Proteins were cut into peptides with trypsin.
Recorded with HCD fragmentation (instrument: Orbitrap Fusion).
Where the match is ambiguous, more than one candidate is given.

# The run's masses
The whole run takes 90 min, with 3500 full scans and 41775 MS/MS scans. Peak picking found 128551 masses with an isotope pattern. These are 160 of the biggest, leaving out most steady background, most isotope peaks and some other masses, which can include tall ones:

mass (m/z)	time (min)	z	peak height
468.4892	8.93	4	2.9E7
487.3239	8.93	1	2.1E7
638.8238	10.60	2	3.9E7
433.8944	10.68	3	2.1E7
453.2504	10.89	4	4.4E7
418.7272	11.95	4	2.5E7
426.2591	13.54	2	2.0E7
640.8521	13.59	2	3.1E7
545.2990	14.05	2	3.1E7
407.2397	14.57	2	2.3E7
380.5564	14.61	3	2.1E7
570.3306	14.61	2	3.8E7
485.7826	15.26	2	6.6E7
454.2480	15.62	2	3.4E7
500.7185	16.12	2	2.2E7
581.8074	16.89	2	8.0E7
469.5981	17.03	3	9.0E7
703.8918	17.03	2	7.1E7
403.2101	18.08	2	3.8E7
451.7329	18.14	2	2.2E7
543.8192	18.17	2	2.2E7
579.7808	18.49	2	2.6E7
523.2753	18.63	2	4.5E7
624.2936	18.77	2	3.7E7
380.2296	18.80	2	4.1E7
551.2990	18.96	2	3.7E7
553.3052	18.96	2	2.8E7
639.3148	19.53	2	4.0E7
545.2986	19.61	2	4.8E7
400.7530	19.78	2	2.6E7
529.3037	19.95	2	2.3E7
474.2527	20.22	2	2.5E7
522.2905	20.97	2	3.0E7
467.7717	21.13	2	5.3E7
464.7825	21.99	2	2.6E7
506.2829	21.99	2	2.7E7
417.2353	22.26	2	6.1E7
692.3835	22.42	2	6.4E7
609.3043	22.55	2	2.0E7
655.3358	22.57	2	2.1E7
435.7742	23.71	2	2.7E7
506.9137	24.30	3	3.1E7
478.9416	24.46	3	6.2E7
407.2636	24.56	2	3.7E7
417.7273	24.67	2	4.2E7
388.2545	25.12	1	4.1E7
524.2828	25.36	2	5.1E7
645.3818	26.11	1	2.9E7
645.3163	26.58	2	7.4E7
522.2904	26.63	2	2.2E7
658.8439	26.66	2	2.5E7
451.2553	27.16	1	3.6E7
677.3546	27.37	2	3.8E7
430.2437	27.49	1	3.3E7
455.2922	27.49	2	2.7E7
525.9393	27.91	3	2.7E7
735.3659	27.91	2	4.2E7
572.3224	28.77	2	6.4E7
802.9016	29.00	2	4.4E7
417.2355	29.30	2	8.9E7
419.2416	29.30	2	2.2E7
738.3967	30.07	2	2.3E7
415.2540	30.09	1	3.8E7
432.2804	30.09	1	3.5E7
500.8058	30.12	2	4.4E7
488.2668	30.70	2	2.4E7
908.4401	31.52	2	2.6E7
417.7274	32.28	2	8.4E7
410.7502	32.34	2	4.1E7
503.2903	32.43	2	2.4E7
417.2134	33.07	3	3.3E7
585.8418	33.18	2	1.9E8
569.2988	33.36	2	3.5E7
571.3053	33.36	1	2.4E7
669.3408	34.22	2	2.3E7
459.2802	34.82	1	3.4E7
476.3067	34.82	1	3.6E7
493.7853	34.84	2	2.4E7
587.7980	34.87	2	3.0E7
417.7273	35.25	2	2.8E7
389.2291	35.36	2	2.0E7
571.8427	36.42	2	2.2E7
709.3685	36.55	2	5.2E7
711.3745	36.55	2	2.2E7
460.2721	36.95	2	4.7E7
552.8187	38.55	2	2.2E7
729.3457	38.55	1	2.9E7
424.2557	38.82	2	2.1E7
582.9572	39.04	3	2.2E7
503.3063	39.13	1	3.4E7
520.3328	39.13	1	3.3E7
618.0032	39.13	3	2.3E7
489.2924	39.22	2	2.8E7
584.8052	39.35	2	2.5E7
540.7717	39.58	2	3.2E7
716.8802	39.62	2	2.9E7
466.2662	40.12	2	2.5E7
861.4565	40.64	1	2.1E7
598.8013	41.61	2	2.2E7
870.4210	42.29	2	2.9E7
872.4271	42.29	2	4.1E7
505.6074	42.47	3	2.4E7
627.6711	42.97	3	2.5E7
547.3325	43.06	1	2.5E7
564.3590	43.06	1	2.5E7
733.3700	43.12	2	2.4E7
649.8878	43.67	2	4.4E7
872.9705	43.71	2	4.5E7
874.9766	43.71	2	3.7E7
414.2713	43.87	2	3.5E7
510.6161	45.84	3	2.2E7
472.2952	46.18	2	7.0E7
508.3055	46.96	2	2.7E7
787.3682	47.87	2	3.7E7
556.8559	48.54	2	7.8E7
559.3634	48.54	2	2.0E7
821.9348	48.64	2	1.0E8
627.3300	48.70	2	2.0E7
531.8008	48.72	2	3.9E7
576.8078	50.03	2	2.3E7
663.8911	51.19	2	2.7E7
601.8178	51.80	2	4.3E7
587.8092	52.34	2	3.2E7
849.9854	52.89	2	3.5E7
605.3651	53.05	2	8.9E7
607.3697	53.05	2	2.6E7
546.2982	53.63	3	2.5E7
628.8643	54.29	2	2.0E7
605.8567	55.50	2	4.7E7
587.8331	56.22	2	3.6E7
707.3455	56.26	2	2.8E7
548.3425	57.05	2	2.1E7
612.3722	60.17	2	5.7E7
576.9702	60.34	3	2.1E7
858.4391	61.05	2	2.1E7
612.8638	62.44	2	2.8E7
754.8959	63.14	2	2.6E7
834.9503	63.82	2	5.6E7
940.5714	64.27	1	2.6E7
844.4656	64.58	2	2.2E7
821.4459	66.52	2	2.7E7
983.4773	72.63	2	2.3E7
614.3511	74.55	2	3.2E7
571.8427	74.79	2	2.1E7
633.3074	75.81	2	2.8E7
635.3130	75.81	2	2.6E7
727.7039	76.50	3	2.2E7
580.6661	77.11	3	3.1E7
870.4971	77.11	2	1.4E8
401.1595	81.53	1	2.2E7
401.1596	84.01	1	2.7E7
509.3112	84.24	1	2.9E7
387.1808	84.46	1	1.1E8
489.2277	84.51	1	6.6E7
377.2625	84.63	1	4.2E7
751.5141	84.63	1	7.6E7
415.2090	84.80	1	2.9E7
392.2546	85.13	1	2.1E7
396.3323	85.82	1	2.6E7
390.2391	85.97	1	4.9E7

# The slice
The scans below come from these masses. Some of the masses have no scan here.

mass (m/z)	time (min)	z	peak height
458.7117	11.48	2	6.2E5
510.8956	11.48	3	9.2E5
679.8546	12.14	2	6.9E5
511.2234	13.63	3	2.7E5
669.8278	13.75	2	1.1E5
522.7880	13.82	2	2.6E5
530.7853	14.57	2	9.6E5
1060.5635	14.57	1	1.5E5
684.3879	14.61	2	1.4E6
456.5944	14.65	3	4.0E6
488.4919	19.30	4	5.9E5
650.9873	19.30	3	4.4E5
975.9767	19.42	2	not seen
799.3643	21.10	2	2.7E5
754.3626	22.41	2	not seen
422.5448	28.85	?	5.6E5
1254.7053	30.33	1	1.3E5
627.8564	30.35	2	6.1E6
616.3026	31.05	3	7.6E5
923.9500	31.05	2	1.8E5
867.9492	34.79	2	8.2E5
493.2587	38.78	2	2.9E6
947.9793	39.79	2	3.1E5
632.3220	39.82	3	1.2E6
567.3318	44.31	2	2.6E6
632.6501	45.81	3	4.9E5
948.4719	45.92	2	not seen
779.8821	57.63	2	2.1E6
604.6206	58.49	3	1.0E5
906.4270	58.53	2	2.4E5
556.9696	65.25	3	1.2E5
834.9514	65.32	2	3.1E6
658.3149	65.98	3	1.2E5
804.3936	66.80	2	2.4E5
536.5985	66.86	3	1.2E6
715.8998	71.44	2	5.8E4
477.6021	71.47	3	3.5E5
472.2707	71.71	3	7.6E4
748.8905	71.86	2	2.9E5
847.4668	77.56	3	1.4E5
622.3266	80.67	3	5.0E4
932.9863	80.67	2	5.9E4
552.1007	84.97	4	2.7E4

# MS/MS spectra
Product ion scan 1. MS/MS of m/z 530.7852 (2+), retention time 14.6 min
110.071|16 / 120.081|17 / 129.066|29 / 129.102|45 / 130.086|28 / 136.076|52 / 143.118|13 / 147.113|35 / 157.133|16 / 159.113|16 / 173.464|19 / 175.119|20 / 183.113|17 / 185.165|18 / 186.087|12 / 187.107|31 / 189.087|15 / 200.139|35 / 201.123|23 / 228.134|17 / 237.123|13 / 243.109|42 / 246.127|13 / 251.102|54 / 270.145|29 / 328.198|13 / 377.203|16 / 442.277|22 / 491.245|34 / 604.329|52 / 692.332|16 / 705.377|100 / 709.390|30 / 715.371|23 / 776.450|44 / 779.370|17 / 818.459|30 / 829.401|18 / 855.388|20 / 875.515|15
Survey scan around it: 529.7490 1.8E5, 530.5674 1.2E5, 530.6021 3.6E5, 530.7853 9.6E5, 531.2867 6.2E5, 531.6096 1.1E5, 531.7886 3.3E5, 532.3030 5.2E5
Peaks accounted for: 147.11 is y1, 377.20 is y3, 491.25 is y4, 604.33 is y5, 705.38 is y6, 818.46 is y7, 129.07 is b2, 243.11 is b3, 129.10 is y1-H2O, 130.09 is y1-NH3
Best candidate: GANLTINTEK
Assignment confidence: 99%
Other contenders: n/a

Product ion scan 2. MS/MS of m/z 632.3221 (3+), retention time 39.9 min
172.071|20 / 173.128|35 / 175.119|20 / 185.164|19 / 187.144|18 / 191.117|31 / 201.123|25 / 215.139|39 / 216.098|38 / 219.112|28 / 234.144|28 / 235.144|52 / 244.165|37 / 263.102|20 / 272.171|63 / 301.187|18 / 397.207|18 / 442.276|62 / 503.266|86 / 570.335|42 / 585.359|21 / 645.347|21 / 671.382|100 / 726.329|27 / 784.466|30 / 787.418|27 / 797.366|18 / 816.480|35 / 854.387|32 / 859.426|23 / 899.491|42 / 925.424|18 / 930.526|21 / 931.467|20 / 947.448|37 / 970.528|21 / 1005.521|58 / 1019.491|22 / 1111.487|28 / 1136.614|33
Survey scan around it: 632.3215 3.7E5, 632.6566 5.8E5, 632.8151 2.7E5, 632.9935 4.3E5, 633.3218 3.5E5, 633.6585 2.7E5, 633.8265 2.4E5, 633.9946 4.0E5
Peaks accounted for: 175.12 is y1, 272.17 is y2, 442.28 is y4, 570.34 is y5, 671.38 is y6, 784.47 is y7, 899.49 is y8, 970.53 is y9, 726.33 is b7, 797.37 is b8, 854.39 is b9, 925.42 is b10, 1111.49 is b12
Best candidate: NFHNGGVAGAADITQGLPR
Assignment confidence: 99%
Other contenders: n/a

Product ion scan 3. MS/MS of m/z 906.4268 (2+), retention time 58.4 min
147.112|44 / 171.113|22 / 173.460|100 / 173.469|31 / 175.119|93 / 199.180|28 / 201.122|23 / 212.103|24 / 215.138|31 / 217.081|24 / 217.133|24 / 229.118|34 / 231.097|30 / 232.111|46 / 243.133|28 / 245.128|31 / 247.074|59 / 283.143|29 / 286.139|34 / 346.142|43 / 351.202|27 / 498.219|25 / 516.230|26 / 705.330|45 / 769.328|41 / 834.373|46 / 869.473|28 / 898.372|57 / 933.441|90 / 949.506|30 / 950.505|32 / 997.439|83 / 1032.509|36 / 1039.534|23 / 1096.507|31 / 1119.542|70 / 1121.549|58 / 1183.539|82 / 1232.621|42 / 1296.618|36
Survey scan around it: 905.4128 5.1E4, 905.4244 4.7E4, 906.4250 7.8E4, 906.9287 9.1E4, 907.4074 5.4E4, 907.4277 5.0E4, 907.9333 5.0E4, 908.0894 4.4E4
Peaks accounted for: 175.12 is y1, 769.33 is y6, 898.37 is y7, 997.44 is y8, 1096.51 is y9, 1183.54 is y10, 1296.62 is y11, 171.11 is b2, 286.14 is b3, 516.23 is b5, 705.33 is y6-CH4SO, 834.37 is y7-CH4SO, 933.44 is y8-CH4SO, 1032.51 is y9-CH4SO, 1119.54 is y10-CH4SO, 1232.62 is y11-CH4SO, 498.22 is b5-H2O
Best candidate: GIDTELSVVEGM(ox)QFDR
Assignment confidence: 99%
Other contenders: n/a

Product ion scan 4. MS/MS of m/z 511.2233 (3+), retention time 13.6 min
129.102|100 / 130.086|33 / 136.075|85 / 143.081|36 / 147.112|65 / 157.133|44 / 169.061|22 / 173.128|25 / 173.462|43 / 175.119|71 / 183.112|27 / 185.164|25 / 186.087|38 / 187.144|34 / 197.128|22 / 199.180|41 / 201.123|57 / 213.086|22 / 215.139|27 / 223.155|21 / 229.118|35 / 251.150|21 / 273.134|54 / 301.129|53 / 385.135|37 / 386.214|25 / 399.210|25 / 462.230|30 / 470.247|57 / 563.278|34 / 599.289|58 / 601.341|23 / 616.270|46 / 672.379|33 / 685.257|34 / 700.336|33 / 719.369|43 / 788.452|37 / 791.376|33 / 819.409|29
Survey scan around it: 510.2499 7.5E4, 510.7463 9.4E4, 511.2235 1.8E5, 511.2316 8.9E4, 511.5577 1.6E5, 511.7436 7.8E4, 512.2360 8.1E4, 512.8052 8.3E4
Peaks accounted for: 175.12 is y1, 399.21 is y3, 470.25 is y4, 599.29 is y5, 700.34 is y6, 616.27 is y11^2, 301.13 is b2, 685.26 is b6, 273.13 is a2, 385.14 is internal PN(deam)GD, 136.08 is immonium Y
Best candidate: HYPN(deam)GDFTEASHR
Assignment confidence: 90%
Other contenders: n/a

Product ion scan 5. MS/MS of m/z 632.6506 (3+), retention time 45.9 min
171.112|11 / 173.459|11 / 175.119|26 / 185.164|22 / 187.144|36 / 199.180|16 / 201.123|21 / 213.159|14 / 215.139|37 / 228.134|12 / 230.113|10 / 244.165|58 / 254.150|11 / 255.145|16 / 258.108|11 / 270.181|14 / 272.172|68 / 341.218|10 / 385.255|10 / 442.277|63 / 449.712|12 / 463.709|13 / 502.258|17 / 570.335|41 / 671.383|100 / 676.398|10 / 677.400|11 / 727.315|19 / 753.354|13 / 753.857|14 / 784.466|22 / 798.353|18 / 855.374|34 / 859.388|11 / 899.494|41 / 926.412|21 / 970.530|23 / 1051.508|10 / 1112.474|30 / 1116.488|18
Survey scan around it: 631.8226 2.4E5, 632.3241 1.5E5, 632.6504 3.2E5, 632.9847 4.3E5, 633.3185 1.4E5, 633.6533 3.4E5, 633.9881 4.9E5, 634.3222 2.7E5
Against scan 2, this peptide measures about 0.99 Da heavier. Recurring here: scan 2's y1, y2, y4, y5, y6, y7, y8 and y9. Shifted by that mass: scan 2's b7 to 727.32, b8 to 798.35, b9 to 855.37, b10 to 926.41, b12 to 1112.47.
Peaks accounted for: 175.12 is y1, 272.17 is y2, 385.26 is y3, 442.28 is y4, 570.34 is y5, 671.38 is y6, 784.47 is y7, 899.49 is y8, 970.53 is y9, 727.32 is b7, 798.35 is b8, 855.37 is b9, 926.41 is b10, 463.71 is b10^2, 1112.47 is b12, 255.15 is y2-NH3, 171.11 is internal VA, 187.14 is internal IT-CO, 215.14 is internal IT, 228.13 is internal GVA, 230.11 is internal TQ, 258.11 is internal AAD
Best candidate: NFHN(deam)GGVAGAADITQGLPR
Assignment confidence: 70%
Other contenders: N(deam)FHNGGVAGAADITQGLPR, 25%

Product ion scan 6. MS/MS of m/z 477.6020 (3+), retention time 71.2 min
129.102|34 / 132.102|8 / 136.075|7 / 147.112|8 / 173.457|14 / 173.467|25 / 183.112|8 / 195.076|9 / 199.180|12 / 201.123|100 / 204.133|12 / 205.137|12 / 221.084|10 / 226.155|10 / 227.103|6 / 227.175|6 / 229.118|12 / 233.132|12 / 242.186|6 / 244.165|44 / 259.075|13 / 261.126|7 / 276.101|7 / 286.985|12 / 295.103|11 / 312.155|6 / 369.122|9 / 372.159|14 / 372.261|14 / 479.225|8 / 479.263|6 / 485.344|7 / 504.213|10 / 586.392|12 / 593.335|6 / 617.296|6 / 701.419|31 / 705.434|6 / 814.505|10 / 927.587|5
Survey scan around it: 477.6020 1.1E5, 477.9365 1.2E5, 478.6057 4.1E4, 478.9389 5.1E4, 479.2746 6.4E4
Peaks accounted for: 147.11 is y1, 244.17 is y2, 372.26 is y3, 485.34 is y4, 586.39 is y5, 701.42 is y6, 814.51 is y7, 927.59 is y8, 229.12 is b2, 504.21 is b4, 617.30 is b5, 129.10 is y1-H2O, 226.16 is y2-H2O, 593.34 is y10-NH3^2, 201.12 is a2, 199.18 is internal LI-CO, 227.18 is internal LI, 233.13 is internal M(ox)L-CO, 242.19 is internal LK, 261.13 is internal M(ox)L, 276.10 is internal QM(ox)
Best candidate: DLQM(ox)LIDTLKPK
Assignment confidence: 99%
Other contenders: n/a

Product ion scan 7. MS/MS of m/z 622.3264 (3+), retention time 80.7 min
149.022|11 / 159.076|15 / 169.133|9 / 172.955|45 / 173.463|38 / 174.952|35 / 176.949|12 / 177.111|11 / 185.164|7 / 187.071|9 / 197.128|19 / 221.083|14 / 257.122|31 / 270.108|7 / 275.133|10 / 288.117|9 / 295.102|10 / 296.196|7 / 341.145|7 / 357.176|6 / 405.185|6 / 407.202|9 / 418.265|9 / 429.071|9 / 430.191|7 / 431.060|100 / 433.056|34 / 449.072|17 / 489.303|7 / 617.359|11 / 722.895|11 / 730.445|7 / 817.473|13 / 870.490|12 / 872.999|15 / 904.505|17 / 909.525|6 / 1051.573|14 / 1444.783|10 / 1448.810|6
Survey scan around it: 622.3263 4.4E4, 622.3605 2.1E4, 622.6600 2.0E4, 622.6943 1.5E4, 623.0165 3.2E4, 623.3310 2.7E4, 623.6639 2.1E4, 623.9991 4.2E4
Peaks accounted for: 418.27 is y4, 489.30 is y5, 617.36 is y6, 730.45 is y7, 817.47 is y8, 904.51 is y9, 1051.57 is y10, 187.07 is b2, 288.12 is b3, 430.19 is b5, 270.11 is b3-H2O, 341.15 is b4-H2O, 159.08 is a2, 357.18 is internal AAVD
Best candidate: DATAAVDAVFSSIQASLAK
Assignment confidence: 99%
Other contenders: n/a

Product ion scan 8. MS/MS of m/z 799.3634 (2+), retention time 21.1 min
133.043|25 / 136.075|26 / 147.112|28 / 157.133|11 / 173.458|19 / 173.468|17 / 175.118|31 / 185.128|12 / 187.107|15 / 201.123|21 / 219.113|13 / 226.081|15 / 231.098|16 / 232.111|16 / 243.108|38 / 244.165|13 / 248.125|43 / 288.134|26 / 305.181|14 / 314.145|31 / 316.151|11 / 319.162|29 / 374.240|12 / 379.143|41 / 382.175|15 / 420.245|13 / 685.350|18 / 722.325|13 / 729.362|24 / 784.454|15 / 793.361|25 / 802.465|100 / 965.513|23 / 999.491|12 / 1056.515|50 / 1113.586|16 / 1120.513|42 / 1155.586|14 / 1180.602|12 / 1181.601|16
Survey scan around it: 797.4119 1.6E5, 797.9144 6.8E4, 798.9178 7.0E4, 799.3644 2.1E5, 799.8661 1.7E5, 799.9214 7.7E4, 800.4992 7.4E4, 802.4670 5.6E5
Peaks accounted for: 175.12 is y1, 722.33 is y7, 793.36 is y8, 1120.51 is y12, 219.11 is b2, 379.14 is b3, 729.36 is y8-CH4SO, 999.49 is y11-CH4SO, 1056.52 is y12-CH4SO, 1155.59 is y13-CH4SO, 133.04 is immonium C(cam)
Best candidate: FAC(cam)VGGNVATNAGGM(ox)R
Assignment confidence: 90%
Other contenders: n/a

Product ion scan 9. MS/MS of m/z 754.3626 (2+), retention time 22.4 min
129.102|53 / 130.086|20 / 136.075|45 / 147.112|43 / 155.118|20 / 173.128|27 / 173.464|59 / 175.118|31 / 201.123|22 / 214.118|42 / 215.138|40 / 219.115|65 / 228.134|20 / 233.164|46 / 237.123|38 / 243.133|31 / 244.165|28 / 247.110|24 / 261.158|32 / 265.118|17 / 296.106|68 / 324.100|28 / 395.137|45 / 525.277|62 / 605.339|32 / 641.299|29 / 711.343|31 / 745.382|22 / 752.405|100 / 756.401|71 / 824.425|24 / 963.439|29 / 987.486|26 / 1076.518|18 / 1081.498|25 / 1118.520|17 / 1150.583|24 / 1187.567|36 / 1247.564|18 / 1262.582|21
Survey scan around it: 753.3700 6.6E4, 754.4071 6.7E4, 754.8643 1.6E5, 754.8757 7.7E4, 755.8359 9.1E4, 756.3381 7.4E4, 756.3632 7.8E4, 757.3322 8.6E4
Peaks accounted for: 147.11 is y1, 641.30 is y6, 1247.56 is y11, 261.16 is b2, 1118.52 is b10, 129.10 is y1-H2O, 130.09 is y1-NH3, 233.16 is a2, 136.08 is immonium Y
Best candidate: LFETYNVGGHNEK
Assignment confidence: 90%
Other contenders: n/a

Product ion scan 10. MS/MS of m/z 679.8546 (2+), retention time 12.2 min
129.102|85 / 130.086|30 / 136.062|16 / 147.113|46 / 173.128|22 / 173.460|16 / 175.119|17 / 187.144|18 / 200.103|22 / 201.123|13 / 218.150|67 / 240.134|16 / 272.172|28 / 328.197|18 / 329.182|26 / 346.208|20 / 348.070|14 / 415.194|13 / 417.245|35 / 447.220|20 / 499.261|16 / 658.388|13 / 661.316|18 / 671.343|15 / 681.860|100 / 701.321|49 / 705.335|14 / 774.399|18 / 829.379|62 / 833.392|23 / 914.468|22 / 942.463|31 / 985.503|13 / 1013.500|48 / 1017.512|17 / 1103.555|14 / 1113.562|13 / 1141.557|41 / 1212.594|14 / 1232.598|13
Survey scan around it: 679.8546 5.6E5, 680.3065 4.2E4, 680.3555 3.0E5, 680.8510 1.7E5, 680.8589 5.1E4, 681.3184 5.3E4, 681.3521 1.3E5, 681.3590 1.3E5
Peaks accounted for: 147.11 is y1, 218.15 is y2, 346.21 is y3, 417.25 is y4, 658.39 is y6, 499.26 is b4, 701.32 is b6, 829.38 is b7, 415.19 is b7^2, 942.46 is b8, 1013.50 is b9, 1141.56 is b10, 1212.59 is b11, 129.10 is y1-H2O, 130.09 is y1-NH3, 201.12 is y2-NH3, 328.20 is y3-H2O, 329.18 is y3-NH3, 914.47 is a8, 985.50 is a9, 1113.56 is a10, 671.34 is precursor-NH3^2, 200.10 is internal AQ
Best candidate: RNEVSDQIAQAK
Assignment confidence: 99%
Other contenders: n/a

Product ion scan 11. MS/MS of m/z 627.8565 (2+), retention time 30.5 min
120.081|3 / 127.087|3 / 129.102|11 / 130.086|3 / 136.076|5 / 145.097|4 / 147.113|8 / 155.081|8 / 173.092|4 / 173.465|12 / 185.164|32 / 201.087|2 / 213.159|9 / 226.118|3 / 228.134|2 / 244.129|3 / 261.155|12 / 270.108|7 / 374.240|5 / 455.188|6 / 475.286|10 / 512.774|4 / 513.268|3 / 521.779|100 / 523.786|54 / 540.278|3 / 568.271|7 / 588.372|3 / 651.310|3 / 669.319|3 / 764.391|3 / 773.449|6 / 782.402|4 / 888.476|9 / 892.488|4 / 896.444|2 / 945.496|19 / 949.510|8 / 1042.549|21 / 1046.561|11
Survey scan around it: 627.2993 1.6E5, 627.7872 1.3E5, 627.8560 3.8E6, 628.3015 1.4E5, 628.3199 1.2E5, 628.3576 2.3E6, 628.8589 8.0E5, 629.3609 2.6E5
Peaks accounted for: 147.11 is y1, 261.16 is y2, 374.24 is y3, 475.29 is y4, 588.37 is y5, 773.45 is y7, 888.48 is y8, 945.50 is y9, 1042.55 is y10, 521.78 is y10^2, 213.16 is b2, 129.10 is y1-H2O, 130.09 is y1-NH3, 244.13 is y2-NH3, 512.77 is y10-H2O^2, 513.27 is y10-NH3^2, 185.16 is a2, 127.09 is internal PG-CO, 155.08 is internal PG, 228.13 is internal IN, 270.11 is internal PGD, 455.19 is internal PGDGQ, 568.27 is internal PGDGQI
Best candidate: LVPGDGQITINK
Assignment confidence: 99%
Other contenders: n/a

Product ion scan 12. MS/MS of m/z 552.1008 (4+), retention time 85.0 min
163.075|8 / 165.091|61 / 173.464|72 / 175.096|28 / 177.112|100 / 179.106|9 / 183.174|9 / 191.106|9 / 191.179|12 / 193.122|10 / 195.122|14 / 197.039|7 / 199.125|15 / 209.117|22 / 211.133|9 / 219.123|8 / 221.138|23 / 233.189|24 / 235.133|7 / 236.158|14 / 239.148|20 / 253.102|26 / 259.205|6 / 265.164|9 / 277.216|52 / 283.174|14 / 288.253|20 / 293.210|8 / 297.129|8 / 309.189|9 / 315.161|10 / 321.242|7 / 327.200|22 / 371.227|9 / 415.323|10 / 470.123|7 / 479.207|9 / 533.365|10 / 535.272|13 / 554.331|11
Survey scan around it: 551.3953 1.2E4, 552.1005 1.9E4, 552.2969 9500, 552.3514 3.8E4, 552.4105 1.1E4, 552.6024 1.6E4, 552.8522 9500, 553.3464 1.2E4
Peaks accounted for: no assignments
Best candidate: no reliable match

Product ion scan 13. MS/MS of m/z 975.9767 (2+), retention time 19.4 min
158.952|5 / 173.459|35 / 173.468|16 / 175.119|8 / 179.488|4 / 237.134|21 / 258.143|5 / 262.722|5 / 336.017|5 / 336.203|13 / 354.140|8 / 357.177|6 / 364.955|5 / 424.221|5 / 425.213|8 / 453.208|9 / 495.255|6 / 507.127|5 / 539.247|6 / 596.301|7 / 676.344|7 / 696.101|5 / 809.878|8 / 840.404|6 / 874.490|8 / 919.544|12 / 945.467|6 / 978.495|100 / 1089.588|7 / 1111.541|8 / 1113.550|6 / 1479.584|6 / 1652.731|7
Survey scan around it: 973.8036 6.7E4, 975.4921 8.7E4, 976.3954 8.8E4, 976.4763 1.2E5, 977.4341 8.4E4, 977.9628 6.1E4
Peaks accounted for: 495.26 is y4, 596.30 is y5, 1111.54 is y10, 237.13 is b2, 336.20 is b3, 840.40 is b7, 258.14 is y2-NH3
Best candidate: VHVHTEHPGDVFTYGQK
Assignment confidence: 90%
Other contenders: n/a

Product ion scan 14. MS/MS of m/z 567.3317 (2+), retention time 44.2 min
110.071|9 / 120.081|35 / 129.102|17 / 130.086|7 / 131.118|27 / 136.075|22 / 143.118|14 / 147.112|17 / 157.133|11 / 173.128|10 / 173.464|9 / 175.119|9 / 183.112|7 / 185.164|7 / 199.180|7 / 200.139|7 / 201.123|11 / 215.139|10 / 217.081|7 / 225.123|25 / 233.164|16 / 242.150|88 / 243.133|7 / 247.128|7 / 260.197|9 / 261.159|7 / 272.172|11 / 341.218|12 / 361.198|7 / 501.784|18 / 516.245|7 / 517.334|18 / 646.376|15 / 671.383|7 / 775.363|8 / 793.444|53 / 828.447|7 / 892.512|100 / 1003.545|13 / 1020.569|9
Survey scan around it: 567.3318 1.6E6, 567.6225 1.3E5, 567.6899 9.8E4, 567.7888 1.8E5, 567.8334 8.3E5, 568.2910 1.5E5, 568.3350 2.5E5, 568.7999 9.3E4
Peaks accounted for: 147.11 is y1, 260.20 is y2, 517.33 is y5, 646.38 is y6, 793.44 is y7, 892.51 is y8, 1020.57 is y9, 242.15 is b2, 341.22 is b3, 129.10 is y1-H2O, 130.09 is y1-NH3, 1003.55 is y9-NH3, 501.78 is y9-H2O^2, 225.12 is b2-NH3, 173.13 is internal TV-CO, 183.11 is internal TV-H2O, 201.12 is internal TV, 120.08 is immonium F
Best candidate: IQVFEGTVLK
Assignment confidence: 99%
Other contenders: n/a

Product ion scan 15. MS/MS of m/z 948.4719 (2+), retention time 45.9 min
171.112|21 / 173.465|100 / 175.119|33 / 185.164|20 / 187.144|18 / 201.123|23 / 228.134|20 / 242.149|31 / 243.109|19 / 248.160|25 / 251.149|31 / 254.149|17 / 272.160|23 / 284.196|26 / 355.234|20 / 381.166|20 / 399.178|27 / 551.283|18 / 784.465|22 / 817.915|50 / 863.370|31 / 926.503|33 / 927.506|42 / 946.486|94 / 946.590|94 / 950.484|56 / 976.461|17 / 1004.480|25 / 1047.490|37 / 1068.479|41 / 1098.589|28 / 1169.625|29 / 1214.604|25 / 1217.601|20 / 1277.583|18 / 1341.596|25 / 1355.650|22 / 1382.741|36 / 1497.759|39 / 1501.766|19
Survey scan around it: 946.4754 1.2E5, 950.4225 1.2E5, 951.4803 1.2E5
Peaks accounted for: 175.12 is y1, 784.47 is y7, 1098.59 is y11, 1169.63 is y12, 1382.74 is y15, 1497.76 is y16, 817.92 is y17^2, 399.18 is b3, 381.17 is b3-H2O, 228.13 is internal GVA
Best candidate: NFHN(deam)GGVAGAADITQGLPR
Assignment confidence: 90%
Other contenders: n/a

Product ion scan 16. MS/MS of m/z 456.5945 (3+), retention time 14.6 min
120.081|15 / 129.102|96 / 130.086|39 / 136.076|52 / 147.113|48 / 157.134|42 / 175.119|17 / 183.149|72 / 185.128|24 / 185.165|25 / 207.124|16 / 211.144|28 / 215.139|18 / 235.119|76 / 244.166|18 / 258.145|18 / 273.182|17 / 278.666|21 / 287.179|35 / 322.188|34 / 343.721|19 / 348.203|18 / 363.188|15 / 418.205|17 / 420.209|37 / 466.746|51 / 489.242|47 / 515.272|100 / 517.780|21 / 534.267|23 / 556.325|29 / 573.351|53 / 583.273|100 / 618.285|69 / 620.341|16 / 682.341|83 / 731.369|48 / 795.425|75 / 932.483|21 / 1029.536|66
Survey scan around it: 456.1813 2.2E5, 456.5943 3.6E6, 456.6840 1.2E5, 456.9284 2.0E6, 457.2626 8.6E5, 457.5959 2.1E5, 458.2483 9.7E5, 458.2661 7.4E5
Peaks accounted for: 147.11 is y1, 363.19 is y3, 420.21 is y4, 583.27 is y5, 682.34 is y6, 795.43 is y7, 932.48 is y8, 466.75 is y8^2, 1029.54 is y9, 515.27 is y9^2, 620.34 is y11^2, 573.35 is b5, 287.18 is b5^2, 343.72 is b6^2, 129.10 is y1-H2O, 130.09 is y1-NH3, 258.15 is y2-H2O, 556.33 is b5-NH3, 278.67 is b5-NH3^2, 183.15 is internal PL-CO, 207.12 is internal PH-CO, 211.14 is internal PL, 235.12 is internal PH, 348.20 is internal LPH, 136.08 is immonium Y
Best candidate: KPLPHLVYGSEK
Assignment confidence: 99%
Other contenders: n/a

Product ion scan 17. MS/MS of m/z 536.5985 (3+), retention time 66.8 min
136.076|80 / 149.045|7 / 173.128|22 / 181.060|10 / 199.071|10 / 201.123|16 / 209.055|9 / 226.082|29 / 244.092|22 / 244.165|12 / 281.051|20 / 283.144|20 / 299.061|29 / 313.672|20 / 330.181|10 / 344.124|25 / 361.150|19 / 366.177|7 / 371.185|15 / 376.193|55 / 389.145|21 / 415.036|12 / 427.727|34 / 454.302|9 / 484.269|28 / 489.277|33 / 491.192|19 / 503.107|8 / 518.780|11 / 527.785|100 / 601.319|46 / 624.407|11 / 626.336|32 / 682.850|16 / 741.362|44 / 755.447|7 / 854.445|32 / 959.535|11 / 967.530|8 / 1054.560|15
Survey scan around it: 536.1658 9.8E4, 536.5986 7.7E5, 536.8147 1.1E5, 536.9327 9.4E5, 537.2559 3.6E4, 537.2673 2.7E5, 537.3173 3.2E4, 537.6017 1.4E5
Peaks accounted for: 376.19 is y4, 489.28 is y5, 626.34 is y6, 313.67 is y6^2, 741.36 is y7, 371.19 is y7^2, 854.45 is y8, 427.73 is y8^2, 967.53 is y9, 484.27 is y9^2, 1054.56 is y10, 527.79 is y10^2, 601.32 is y11^2, 682.85 is y12^2, 244.09 is b2, 518.78 is y10-H2O^2, 226.08 is b2-H2O, 389.15 is b3-H2O, 173.13 is internal SL-CO, 201.12 is internal SL, 366.18 is internal LDH, 136.08 is immonium Y
Best candidate: ENYFSLLDHLGSGR
Assignment confidence: 99%
Other contenders: n/a

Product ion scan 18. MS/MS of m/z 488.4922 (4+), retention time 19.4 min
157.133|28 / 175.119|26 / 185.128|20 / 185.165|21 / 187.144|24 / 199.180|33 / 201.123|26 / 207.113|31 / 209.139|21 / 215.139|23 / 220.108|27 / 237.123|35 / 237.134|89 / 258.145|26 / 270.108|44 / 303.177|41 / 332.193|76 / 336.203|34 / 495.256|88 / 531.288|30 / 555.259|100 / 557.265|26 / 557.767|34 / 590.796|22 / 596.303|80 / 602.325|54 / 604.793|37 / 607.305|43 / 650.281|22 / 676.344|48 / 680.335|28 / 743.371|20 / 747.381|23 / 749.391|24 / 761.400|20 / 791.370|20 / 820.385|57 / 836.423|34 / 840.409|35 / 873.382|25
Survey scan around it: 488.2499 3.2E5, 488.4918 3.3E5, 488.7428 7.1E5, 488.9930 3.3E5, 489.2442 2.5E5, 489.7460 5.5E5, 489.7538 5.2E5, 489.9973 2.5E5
Same neutral mass as scan 13, in a different charge state and at about the same time. Recurring here: that scan's b2, b3, b7, y4 and y5.
Peaks accounted for: 332.19 is y3, 495.26 is y4, 596.30 is y5, 743.37 is y6, 237.13 is b2, 336.20 is b3, 840.41 is b7, 555.26 is b10^2, 604.79 is b11^2, 258.15 is y2-NH3, 209.14 is a2, 270.11 is internal PGD
Best candidate: VHVHTEHPGDVFTYGQK
Assignment confidence: 99%
Other contenders: n/a

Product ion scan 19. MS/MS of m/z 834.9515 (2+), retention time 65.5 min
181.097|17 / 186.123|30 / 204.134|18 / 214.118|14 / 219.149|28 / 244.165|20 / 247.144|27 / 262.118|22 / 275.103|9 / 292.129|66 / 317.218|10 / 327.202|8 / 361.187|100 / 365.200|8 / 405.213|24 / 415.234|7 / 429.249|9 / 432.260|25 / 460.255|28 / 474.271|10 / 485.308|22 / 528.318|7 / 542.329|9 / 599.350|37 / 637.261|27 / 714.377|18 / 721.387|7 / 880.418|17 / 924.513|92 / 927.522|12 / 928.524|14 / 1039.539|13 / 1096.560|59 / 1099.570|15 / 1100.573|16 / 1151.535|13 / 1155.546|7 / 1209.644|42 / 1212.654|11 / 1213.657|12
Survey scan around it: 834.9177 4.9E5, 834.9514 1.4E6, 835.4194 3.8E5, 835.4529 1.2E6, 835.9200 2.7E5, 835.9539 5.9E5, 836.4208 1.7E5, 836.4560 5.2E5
Peaks accounted for: 204.13 is y2, 317.22 is y3, 485.31 is y5, 542.33 is y6, 599.35 is y7, 714.38 is y8, 924.51 is y10, 1039.54 is y11, 1096.56 is y12, 1209.64 is y13, 247.14 is b2, 361.19 is b3, 460.26 is b4, 186.12 is y2-H2O, 219.15 is a2, 432.26 is a4, 214.12 is internal NV, 262.12 is internal FN, 327.20 is internal NVL, 474.27 is internal FNVL
Best candidate: VFNVLGDPIDGGPALGK
Assignment confidence: 99%
Other contenders: n/a

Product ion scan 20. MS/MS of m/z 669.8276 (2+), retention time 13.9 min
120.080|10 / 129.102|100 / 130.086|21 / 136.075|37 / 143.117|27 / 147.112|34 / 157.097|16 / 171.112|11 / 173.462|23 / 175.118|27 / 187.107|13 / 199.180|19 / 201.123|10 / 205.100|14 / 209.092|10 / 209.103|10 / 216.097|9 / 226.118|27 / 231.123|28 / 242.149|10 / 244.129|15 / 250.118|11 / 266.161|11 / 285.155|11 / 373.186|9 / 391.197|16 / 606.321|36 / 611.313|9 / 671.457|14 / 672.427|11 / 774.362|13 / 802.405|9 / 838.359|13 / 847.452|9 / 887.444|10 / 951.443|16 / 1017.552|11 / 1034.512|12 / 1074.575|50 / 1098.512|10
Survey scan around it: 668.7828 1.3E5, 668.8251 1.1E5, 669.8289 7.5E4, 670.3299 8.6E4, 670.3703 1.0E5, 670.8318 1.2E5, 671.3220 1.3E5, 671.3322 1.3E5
Peaks accounted for: 147.11 is y1, 171.11 is b2, 129.10 is y1-H2O, 130.09 is y1-NH3, 143.12 is a2
Best candidate: GLQSSGAGLSDSEK at M+3
Assignment confidence: 30%
Other contenders: KDTGSELMATASK, 15%

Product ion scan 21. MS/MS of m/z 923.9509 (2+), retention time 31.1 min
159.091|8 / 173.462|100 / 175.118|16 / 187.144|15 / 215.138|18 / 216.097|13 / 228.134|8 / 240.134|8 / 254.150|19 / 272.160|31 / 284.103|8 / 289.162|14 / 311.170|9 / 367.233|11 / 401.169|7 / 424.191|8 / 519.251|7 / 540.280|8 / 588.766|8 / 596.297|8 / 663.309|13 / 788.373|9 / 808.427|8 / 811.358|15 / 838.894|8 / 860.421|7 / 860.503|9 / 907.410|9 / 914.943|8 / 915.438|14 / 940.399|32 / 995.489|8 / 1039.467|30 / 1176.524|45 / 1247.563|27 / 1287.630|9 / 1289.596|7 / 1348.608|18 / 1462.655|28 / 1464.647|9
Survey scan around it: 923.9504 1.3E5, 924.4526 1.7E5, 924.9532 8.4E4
Peaks accounted for: 175.12 is y1, 289.16 is y2, 519.25 is y4, 811.36 is y6, 940.40 is y7, 1039.47 is y8, 1176.52 is y9, 588.77 is y9^2, 1247.56 is y10, 1348.61 is y11, 1462.66 is y12, 788.37 is y13^2, 838.89 is y14^2, 272.16 is b3, 808.43 is b8, 254.15 is b3-H2O, 367.23 is b4-H2O, 914.94 is precursor-H2O^2, 915.44 is precursor-NH3^2, 187.14 is internal IT-CO, 215.14 is internal IT, 216.10 is internal NT, 228.13 is internal IN, 424.19 is internal NTAH
Best candidate: GITINTAHVEYQ(deam)TENR
Assignment confidence: 95%
Other contenders: n/a

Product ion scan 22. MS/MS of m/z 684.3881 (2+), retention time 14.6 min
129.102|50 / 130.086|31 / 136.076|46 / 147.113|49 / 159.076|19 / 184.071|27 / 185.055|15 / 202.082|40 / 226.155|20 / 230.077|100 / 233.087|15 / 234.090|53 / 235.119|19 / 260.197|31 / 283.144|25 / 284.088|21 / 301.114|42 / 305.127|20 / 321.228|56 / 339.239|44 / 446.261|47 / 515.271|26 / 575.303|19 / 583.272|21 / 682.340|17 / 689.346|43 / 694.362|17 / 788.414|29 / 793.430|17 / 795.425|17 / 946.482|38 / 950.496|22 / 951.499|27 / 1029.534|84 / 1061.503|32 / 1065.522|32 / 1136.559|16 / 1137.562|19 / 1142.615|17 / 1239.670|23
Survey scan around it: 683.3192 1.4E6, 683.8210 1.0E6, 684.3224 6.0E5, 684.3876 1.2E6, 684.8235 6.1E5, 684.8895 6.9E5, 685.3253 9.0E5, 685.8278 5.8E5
The same neutral mass as scan 16, in a different charge state and at about the same time. The peaks in common include that scan's y1, y5, y6, y7, y9 and y9^2.
Peaks accounted for: 147.11 is y1, 583.27 is y5, 682.34 is y6, 795.43 is y7, 1029.53 is y9, 515.27 is y9^2, 1142.62 is y10, 1239.67 is y11, 226.16 is b2, 339.24 is b3, 129.10 is y1-H2O, 130.09 is y1-NH3, 321.23 is b3-H2O, 136.08 is immonium Y
Best candidate: KPLPHLVYGSEK
Assignment confidence: 99%
Other contenders: n/a

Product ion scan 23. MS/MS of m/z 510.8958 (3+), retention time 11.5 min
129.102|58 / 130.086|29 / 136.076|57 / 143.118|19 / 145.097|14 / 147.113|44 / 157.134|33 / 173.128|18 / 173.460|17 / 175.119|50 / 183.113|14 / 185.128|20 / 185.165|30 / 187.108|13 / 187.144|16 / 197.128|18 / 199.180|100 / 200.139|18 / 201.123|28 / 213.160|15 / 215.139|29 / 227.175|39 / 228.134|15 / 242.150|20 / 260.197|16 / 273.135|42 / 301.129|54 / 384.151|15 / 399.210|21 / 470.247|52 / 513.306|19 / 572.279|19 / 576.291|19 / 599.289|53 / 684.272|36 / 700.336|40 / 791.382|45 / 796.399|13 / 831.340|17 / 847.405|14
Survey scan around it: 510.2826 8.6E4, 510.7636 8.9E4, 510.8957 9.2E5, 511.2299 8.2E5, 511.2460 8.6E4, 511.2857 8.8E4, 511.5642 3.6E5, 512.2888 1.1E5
Compared with scan 4, this peptide measures about 0.98 Da lighter. Shared peaks include that scan's b2, y1, y3, y4, y5 and y6. Shifted by that mass: scan 4's b6 to 684.27.
Peaks accounted for: 175.12 is y1, 399.21 is y3, 470.25 is y4, 599.29 is y5, 700.34 is y6, 847.41 is y7, 301.13 is b2, 684.27 is b6, 831.34 is b7, 273.14 is a2, 384.15 is internal PNGD, 136.08 is immonium Y
Best candidate: HYPNGDFTEASHR
Assignment confidence: 99%
Other contenders: n/a

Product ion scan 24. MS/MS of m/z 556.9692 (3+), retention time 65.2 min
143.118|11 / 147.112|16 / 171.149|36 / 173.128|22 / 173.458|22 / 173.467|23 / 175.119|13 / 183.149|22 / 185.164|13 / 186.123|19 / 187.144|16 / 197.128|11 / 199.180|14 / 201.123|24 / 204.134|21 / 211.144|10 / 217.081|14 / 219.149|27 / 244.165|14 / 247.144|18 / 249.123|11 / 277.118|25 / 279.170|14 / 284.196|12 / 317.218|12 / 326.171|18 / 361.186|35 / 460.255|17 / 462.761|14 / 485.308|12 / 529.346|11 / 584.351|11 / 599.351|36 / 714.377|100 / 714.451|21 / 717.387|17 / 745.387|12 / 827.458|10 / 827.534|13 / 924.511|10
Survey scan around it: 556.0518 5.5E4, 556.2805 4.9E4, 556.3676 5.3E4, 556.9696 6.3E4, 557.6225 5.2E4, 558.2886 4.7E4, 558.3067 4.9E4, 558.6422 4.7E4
The same neutral mass as scan 19, in a different charge state and at about the same time. Recurring here: that scan's b3, b4, y2, y3, y5, y7, y8 and y10.
Peaks accounted for: 147.11 is y1, 204.13 is y2, 317.22 is y3, 485.31 is y5, 599.35 is y7, 714.38 is y8, 827.46 is y9, 924.51 is y10, 462.76 is y10^2, 247.14 is b2, 361.19 is b3, 460.26 is b4, 745.39 is b7, 186.12 is y2-H2O, 219.15 is a2, 717.39 is a7, 183.15 is internal PI-CO, 211.14 is internal PI, 326.17 is internal DPI
Best candidate: VFNVLGDPIDGGPALGK
Assignment confidence: 99%
Other contenders: n/a

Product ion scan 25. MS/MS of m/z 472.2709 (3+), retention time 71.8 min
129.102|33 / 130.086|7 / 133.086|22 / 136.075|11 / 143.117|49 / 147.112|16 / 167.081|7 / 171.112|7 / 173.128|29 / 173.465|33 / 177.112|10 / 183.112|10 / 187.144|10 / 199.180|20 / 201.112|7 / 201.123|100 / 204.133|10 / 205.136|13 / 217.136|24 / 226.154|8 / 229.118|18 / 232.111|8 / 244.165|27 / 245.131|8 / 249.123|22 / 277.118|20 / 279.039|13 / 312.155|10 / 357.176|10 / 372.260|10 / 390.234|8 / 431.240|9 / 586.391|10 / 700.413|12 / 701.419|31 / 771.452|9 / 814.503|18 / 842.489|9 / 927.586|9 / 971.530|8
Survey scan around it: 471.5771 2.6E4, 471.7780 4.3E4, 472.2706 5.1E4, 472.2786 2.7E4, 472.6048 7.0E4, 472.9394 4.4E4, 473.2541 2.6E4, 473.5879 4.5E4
Relative to scan 6, this peptide measures about 15.99 Da lighter. Shared peaks include that scan's b2, y1, y2, y3, y5, y6, y7 and y8.
Peaks accounted for: 147.11 is y1, 244.17 is y2, 372.26 is y3, 586.39 is y5, 701.42 is y6, 814.50 is y7, 927.59 is y8, 229.12 is b2, 357.18 is b3, 129.10 is y1-H2O, 130.09 is y1-NH3, 226.15 is y2-H2O, 201.12 is a2
Best candidate: DLQMLIDTLKPK
Assignment confidence: 99%
Other contenders: n/a

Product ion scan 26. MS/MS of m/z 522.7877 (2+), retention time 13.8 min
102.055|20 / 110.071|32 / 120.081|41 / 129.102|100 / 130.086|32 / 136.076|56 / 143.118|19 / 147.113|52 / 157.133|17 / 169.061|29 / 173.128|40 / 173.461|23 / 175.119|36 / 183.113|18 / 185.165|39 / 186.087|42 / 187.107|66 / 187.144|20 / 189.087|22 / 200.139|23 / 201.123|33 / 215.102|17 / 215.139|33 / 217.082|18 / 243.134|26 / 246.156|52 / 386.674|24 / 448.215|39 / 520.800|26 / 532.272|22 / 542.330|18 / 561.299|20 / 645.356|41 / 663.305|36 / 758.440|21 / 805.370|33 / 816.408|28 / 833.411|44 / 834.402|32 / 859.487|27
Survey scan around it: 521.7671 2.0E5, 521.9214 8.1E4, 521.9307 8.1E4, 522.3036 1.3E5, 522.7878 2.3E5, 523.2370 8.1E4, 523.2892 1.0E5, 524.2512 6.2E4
Peaks accounted for: 147.11 is y1, 532.27 is y5, 645.36 is y6, 758.44 is y7, 859.49 is y8, 186.09 is b2, 129.10 is y1-H2O, 130.09 is y1-NH3, 200.14 is y2-H2O, 201.12 is y2-NH3, 169.06 is b2-NH3, 102.06 is immonium E
Best candidate: GQTIIENAAK
Assignment confidence: 95%
Other contenders: n/a

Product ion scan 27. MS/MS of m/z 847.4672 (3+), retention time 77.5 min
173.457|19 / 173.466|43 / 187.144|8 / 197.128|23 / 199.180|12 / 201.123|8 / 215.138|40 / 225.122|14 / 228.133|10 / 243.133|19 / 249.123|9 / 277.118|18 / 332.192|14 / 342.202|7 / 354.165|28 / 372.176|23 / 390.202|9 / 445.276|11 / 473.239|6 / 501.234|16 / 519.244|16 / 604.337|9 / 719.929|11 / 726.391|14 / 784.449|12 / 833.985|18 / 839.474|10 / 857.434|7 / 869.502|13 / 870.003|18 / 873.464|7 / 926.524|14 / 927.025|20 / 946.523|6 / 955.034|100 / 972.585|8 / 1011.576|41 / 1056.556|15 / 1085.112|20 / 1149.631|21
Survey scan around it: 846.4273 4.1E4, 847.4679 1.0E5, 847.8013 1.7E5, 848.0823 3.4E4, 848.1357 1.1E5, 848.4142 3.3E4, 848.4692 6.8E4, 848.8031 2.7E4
Peaks accounted for: no assignments
Best candidate: unassigned

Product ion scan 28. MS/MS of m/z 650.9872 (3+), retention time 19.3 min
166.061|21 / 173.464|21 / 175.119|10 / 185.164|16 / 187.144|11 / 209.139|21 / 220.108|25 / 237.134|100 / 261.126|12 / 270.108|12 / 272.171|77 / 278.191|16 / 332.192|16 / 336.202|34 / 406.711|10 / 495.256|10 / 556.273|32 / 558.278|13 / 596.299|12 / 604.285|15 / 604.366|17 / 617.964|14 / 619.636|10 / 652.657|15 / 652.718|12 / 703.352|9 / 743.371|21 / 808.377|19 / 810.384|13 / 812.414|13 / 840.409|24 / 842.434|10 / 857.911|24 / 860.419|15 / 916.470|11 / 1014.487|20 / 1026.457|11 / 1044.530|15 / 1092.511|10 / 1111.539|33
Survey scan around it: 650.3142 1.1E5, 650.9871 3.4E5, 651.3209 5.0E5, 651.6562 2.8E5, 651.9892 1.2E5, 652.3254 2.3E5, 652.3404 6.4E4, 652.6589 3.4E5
Same neutral mass as scan 18, in a different charge state and at about the same time. Shared peaks include scan 18's b2, b3, b7, y3, y4, y5 and y6.
Peaks accounted for: 332.19 is y3, 495.26 is y4, 596.30 is y5, 743.37 is y6, 842.43 is y7, 1014.49 is y9, 1111.54 is y10, 556.27 is y10^2, 808.38 is y14^2, 857.91 is y15^2, 617.96 is y16^3, 237.13 is b2, 336.20 is b3, 703.35 is b6, 840.41 is b7, 810.38 is b14^2, 209.14 is a2, 812.41 is a7, 270.11 is internal PGD
Best candidate: VHVHTEHPGDVFTYGQK
Assignment confidence: 99%
Other contenders: n/a

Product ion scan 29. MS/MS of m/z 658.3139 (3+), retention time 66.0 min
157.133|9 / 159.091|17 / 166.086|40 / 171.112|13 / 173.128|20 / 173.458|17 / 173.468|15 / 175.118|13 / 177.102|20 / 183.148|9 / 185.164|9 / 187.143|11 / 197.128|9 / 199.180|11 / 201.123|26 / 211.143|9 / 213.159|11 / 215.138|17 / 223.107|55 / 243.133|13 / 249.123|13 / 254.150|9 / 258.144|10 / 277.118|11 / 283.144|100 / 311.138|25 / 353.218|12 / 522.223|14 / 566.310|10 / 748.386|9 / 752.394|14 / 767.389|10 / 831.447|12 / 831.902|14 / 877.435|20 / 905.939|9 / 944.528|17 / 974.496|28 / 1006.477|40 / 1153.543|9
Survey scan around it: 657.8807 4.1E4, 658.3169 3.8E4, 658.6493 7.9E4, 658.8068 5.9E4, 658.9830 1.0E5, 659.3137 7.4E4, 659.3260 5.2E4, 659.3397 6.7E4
Peaks accounted for: 974.50 is y8, 831.90 is y14^2, 311.14 is b2, 283.14 is a2, 258.14 is internal VSA, 159.09 is immonium W
Best candidate: YFEGMGWKPYFVSAYK
Assignment confidence: 90%
Other contenders: n/a

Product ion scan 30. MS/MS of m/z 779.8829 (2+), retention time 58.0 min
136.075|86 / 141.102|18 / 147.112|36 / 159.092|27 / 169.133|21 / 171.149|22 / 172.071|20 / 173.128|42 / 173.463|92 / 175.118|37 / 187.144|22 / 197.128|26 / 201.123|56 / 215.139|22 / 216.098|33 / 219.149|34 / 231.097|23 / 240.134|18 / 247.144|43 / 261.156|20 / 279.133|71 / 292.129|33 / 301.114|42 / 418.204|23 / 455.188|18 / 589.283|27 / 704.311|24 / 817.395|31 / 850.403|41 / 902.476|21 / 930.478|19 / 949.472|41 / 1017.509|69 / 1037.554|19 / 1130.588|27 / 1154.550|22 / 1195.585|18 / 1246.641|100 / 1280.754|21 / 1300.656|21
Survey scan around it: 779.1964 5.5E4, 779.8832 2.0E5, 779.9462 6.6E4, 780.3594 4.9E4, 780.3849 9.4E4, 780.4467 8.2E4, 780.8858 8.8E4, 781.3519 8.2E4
Peaks accounted for: 175.12 is y1, 589.28 is y4, 704.31 is y5, 817.40 is y6, 930.48 is y7, 1017.51 is y8, 1130.59 is y9, 172.07 is b2, 301.11 is b3, 159.09 is immonium W
Best candidate: NGEQISLLDWNNR
Assignment confidence: 99%
Other contenders: n/a

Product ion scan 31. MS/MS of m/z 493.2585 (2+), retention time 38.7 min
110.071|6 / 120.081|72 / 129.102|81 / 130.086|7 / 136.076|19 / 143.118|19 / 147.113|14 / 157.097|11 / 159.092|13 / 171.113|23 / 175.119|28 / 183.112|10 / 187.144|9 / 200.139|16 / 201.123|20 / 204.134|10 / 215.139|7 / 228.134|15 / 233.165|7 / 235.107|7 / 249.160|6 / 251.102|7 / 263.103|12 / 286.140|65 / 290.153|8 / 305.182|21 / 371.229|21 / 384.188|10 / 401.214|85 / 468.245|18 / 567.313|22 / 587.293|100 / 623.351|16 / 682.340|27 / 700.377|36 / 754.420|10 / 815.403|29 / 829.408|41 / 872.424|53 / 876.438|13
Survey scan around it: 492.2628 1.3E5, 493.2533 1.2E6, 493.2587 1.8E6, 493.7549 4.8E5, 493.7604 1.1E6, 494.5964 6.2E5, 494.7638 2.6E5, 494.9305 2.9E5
Peaks accounted for: 175.12 is y1, 401.21 is y3, 587.29 is y4, 700.38 is y5, 815.40 is y6, 872.42 is y7, 171.11 is b2, 286.14 is b3, 384.19 is y3-NH3, 143.12 is a2, 159.09 is immonium W
Best candidate: LGDIWPER
Assignment confidence: 99%
Other contenders: n/a

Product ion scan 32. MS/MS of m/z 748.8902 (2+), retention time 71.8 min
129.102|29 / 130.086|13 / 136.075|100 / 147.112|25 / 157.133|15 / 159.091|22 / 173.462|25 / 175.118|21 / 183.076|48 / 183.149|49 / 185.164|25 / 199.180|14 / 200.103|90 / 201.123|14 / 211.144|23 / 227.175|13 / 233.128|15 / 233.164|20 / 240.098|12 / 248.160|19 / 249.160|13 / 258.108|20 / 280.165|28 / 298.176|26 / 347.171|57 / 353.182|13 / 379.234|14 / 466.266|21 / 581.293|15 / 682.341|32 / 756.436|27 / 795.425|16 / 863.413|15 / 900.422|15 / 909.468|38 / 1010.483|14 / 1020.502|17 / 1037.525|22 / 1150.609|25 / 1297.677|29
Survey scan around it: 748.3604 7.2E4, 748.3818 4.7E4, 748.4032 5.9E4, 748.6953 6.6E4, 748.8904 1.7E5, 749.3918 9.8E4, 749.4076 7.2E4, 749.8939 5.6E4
Peaks accounted for: 147.11 is y1, 248.16 is y2, 466.27 is y4, 581.29 is y5, 682.34 is y6, 795.43 is y7, 909.47 is y8, 1037.53 is y9, 1150.61 is y10, 1297.68 is y11, 200.10 is b2, 347.17 is b3, 129.10 is y1-H2O, 130.09 is y1-NH3, 1020.50 is y9-NH3, 183.08 is b2-NH3
Best candidate: AQFLQNITDAFTK
Assignment confidence: 99%
Other contenders: n/a

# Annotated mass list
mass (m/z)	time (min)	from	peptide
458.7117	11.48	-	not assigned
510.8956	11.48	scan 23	HYPNGDFTEASHR
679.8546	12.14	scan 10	RNEVSDQIAQAK
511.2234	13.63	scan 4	HYPN(deam)GDFTEASHR
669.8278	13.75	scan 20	GLQSSGAGLSDSEK at M+3 (only a guess)
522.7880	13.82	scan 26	GQTIIENAAK
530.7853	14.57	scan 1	GANLTINTEK
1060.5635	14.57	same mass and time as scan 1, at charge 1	GANLTINTEK
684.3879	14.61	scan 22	KPLPHLVYGSEK
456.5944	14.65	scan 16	KPLPHLVYGSEK
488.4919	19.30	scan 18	VHVHTEHPGDVFTYGQK
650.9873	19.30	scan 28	VHVHTEHPGDVFTYGQK
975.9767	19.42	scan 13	VHVHTEHPGDVFTYGQK
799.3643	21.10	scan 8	FAC(cam)VGGNVATNAGGM(ox)R
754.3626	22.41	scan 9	LFETYNVGGHNEK
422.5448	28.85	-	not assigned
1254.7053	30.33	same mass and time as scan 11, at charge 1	LVPGDGQITINK
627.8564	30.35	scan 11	LVPGDGQITINK
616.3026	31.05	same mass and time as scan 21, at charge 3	GITINTAHVEYQ(deam)TENR
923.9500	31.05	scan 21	GITINTAHVEYQ(deam)TENR
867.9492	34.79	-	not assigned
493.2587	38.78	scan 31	LGDIWPER
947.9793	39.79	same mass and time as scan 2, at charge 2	NFHNGGVAGAADITQGLPR
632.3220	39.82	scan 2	NFHNGGVAGAADITQGLPR
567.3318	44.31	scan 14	IQVFEGTVLK
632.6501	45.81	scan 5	NFHN(deam)GGVAGAADITQGLPR (site uncertain)
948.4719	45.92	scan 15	NFHN(deam)GGVAGAADITQGLPR
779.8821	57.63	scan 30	NGEQISLLDWNNR
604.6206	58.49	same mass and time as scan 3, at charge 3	GIDTELSVVEGM(ox)QFDR
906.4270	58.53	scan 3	GIDTELSVVEGM(ox)QFDR
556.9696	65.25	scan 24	VFNVLGDPIDGGPALGK
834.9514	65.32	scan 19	VFNVLGDPIDGGPALGK
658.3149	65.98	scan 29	YFEGMGWKPYFVSAYK
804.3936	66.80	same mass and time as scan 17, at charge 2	ENYFSLLDHLGSGR
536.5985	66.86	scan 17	ENYFSLLDHLGSGR
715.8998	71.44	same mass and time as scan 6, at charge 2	DLQM(ox)LIDTLKPK
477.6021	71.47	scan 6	DLQM(ox)LIDTLKPK
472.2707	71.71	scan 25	DLQMLIDTLKPK
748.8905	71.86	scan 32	AQFLQNITDAFTK
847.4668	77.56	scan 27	not assigned
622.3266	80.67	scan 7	DATAAVDAVFSSIQASLAK
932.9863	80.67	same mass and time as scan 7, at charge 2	DATAAVDAVFSSIQASLAK
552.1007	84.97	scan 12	not assigned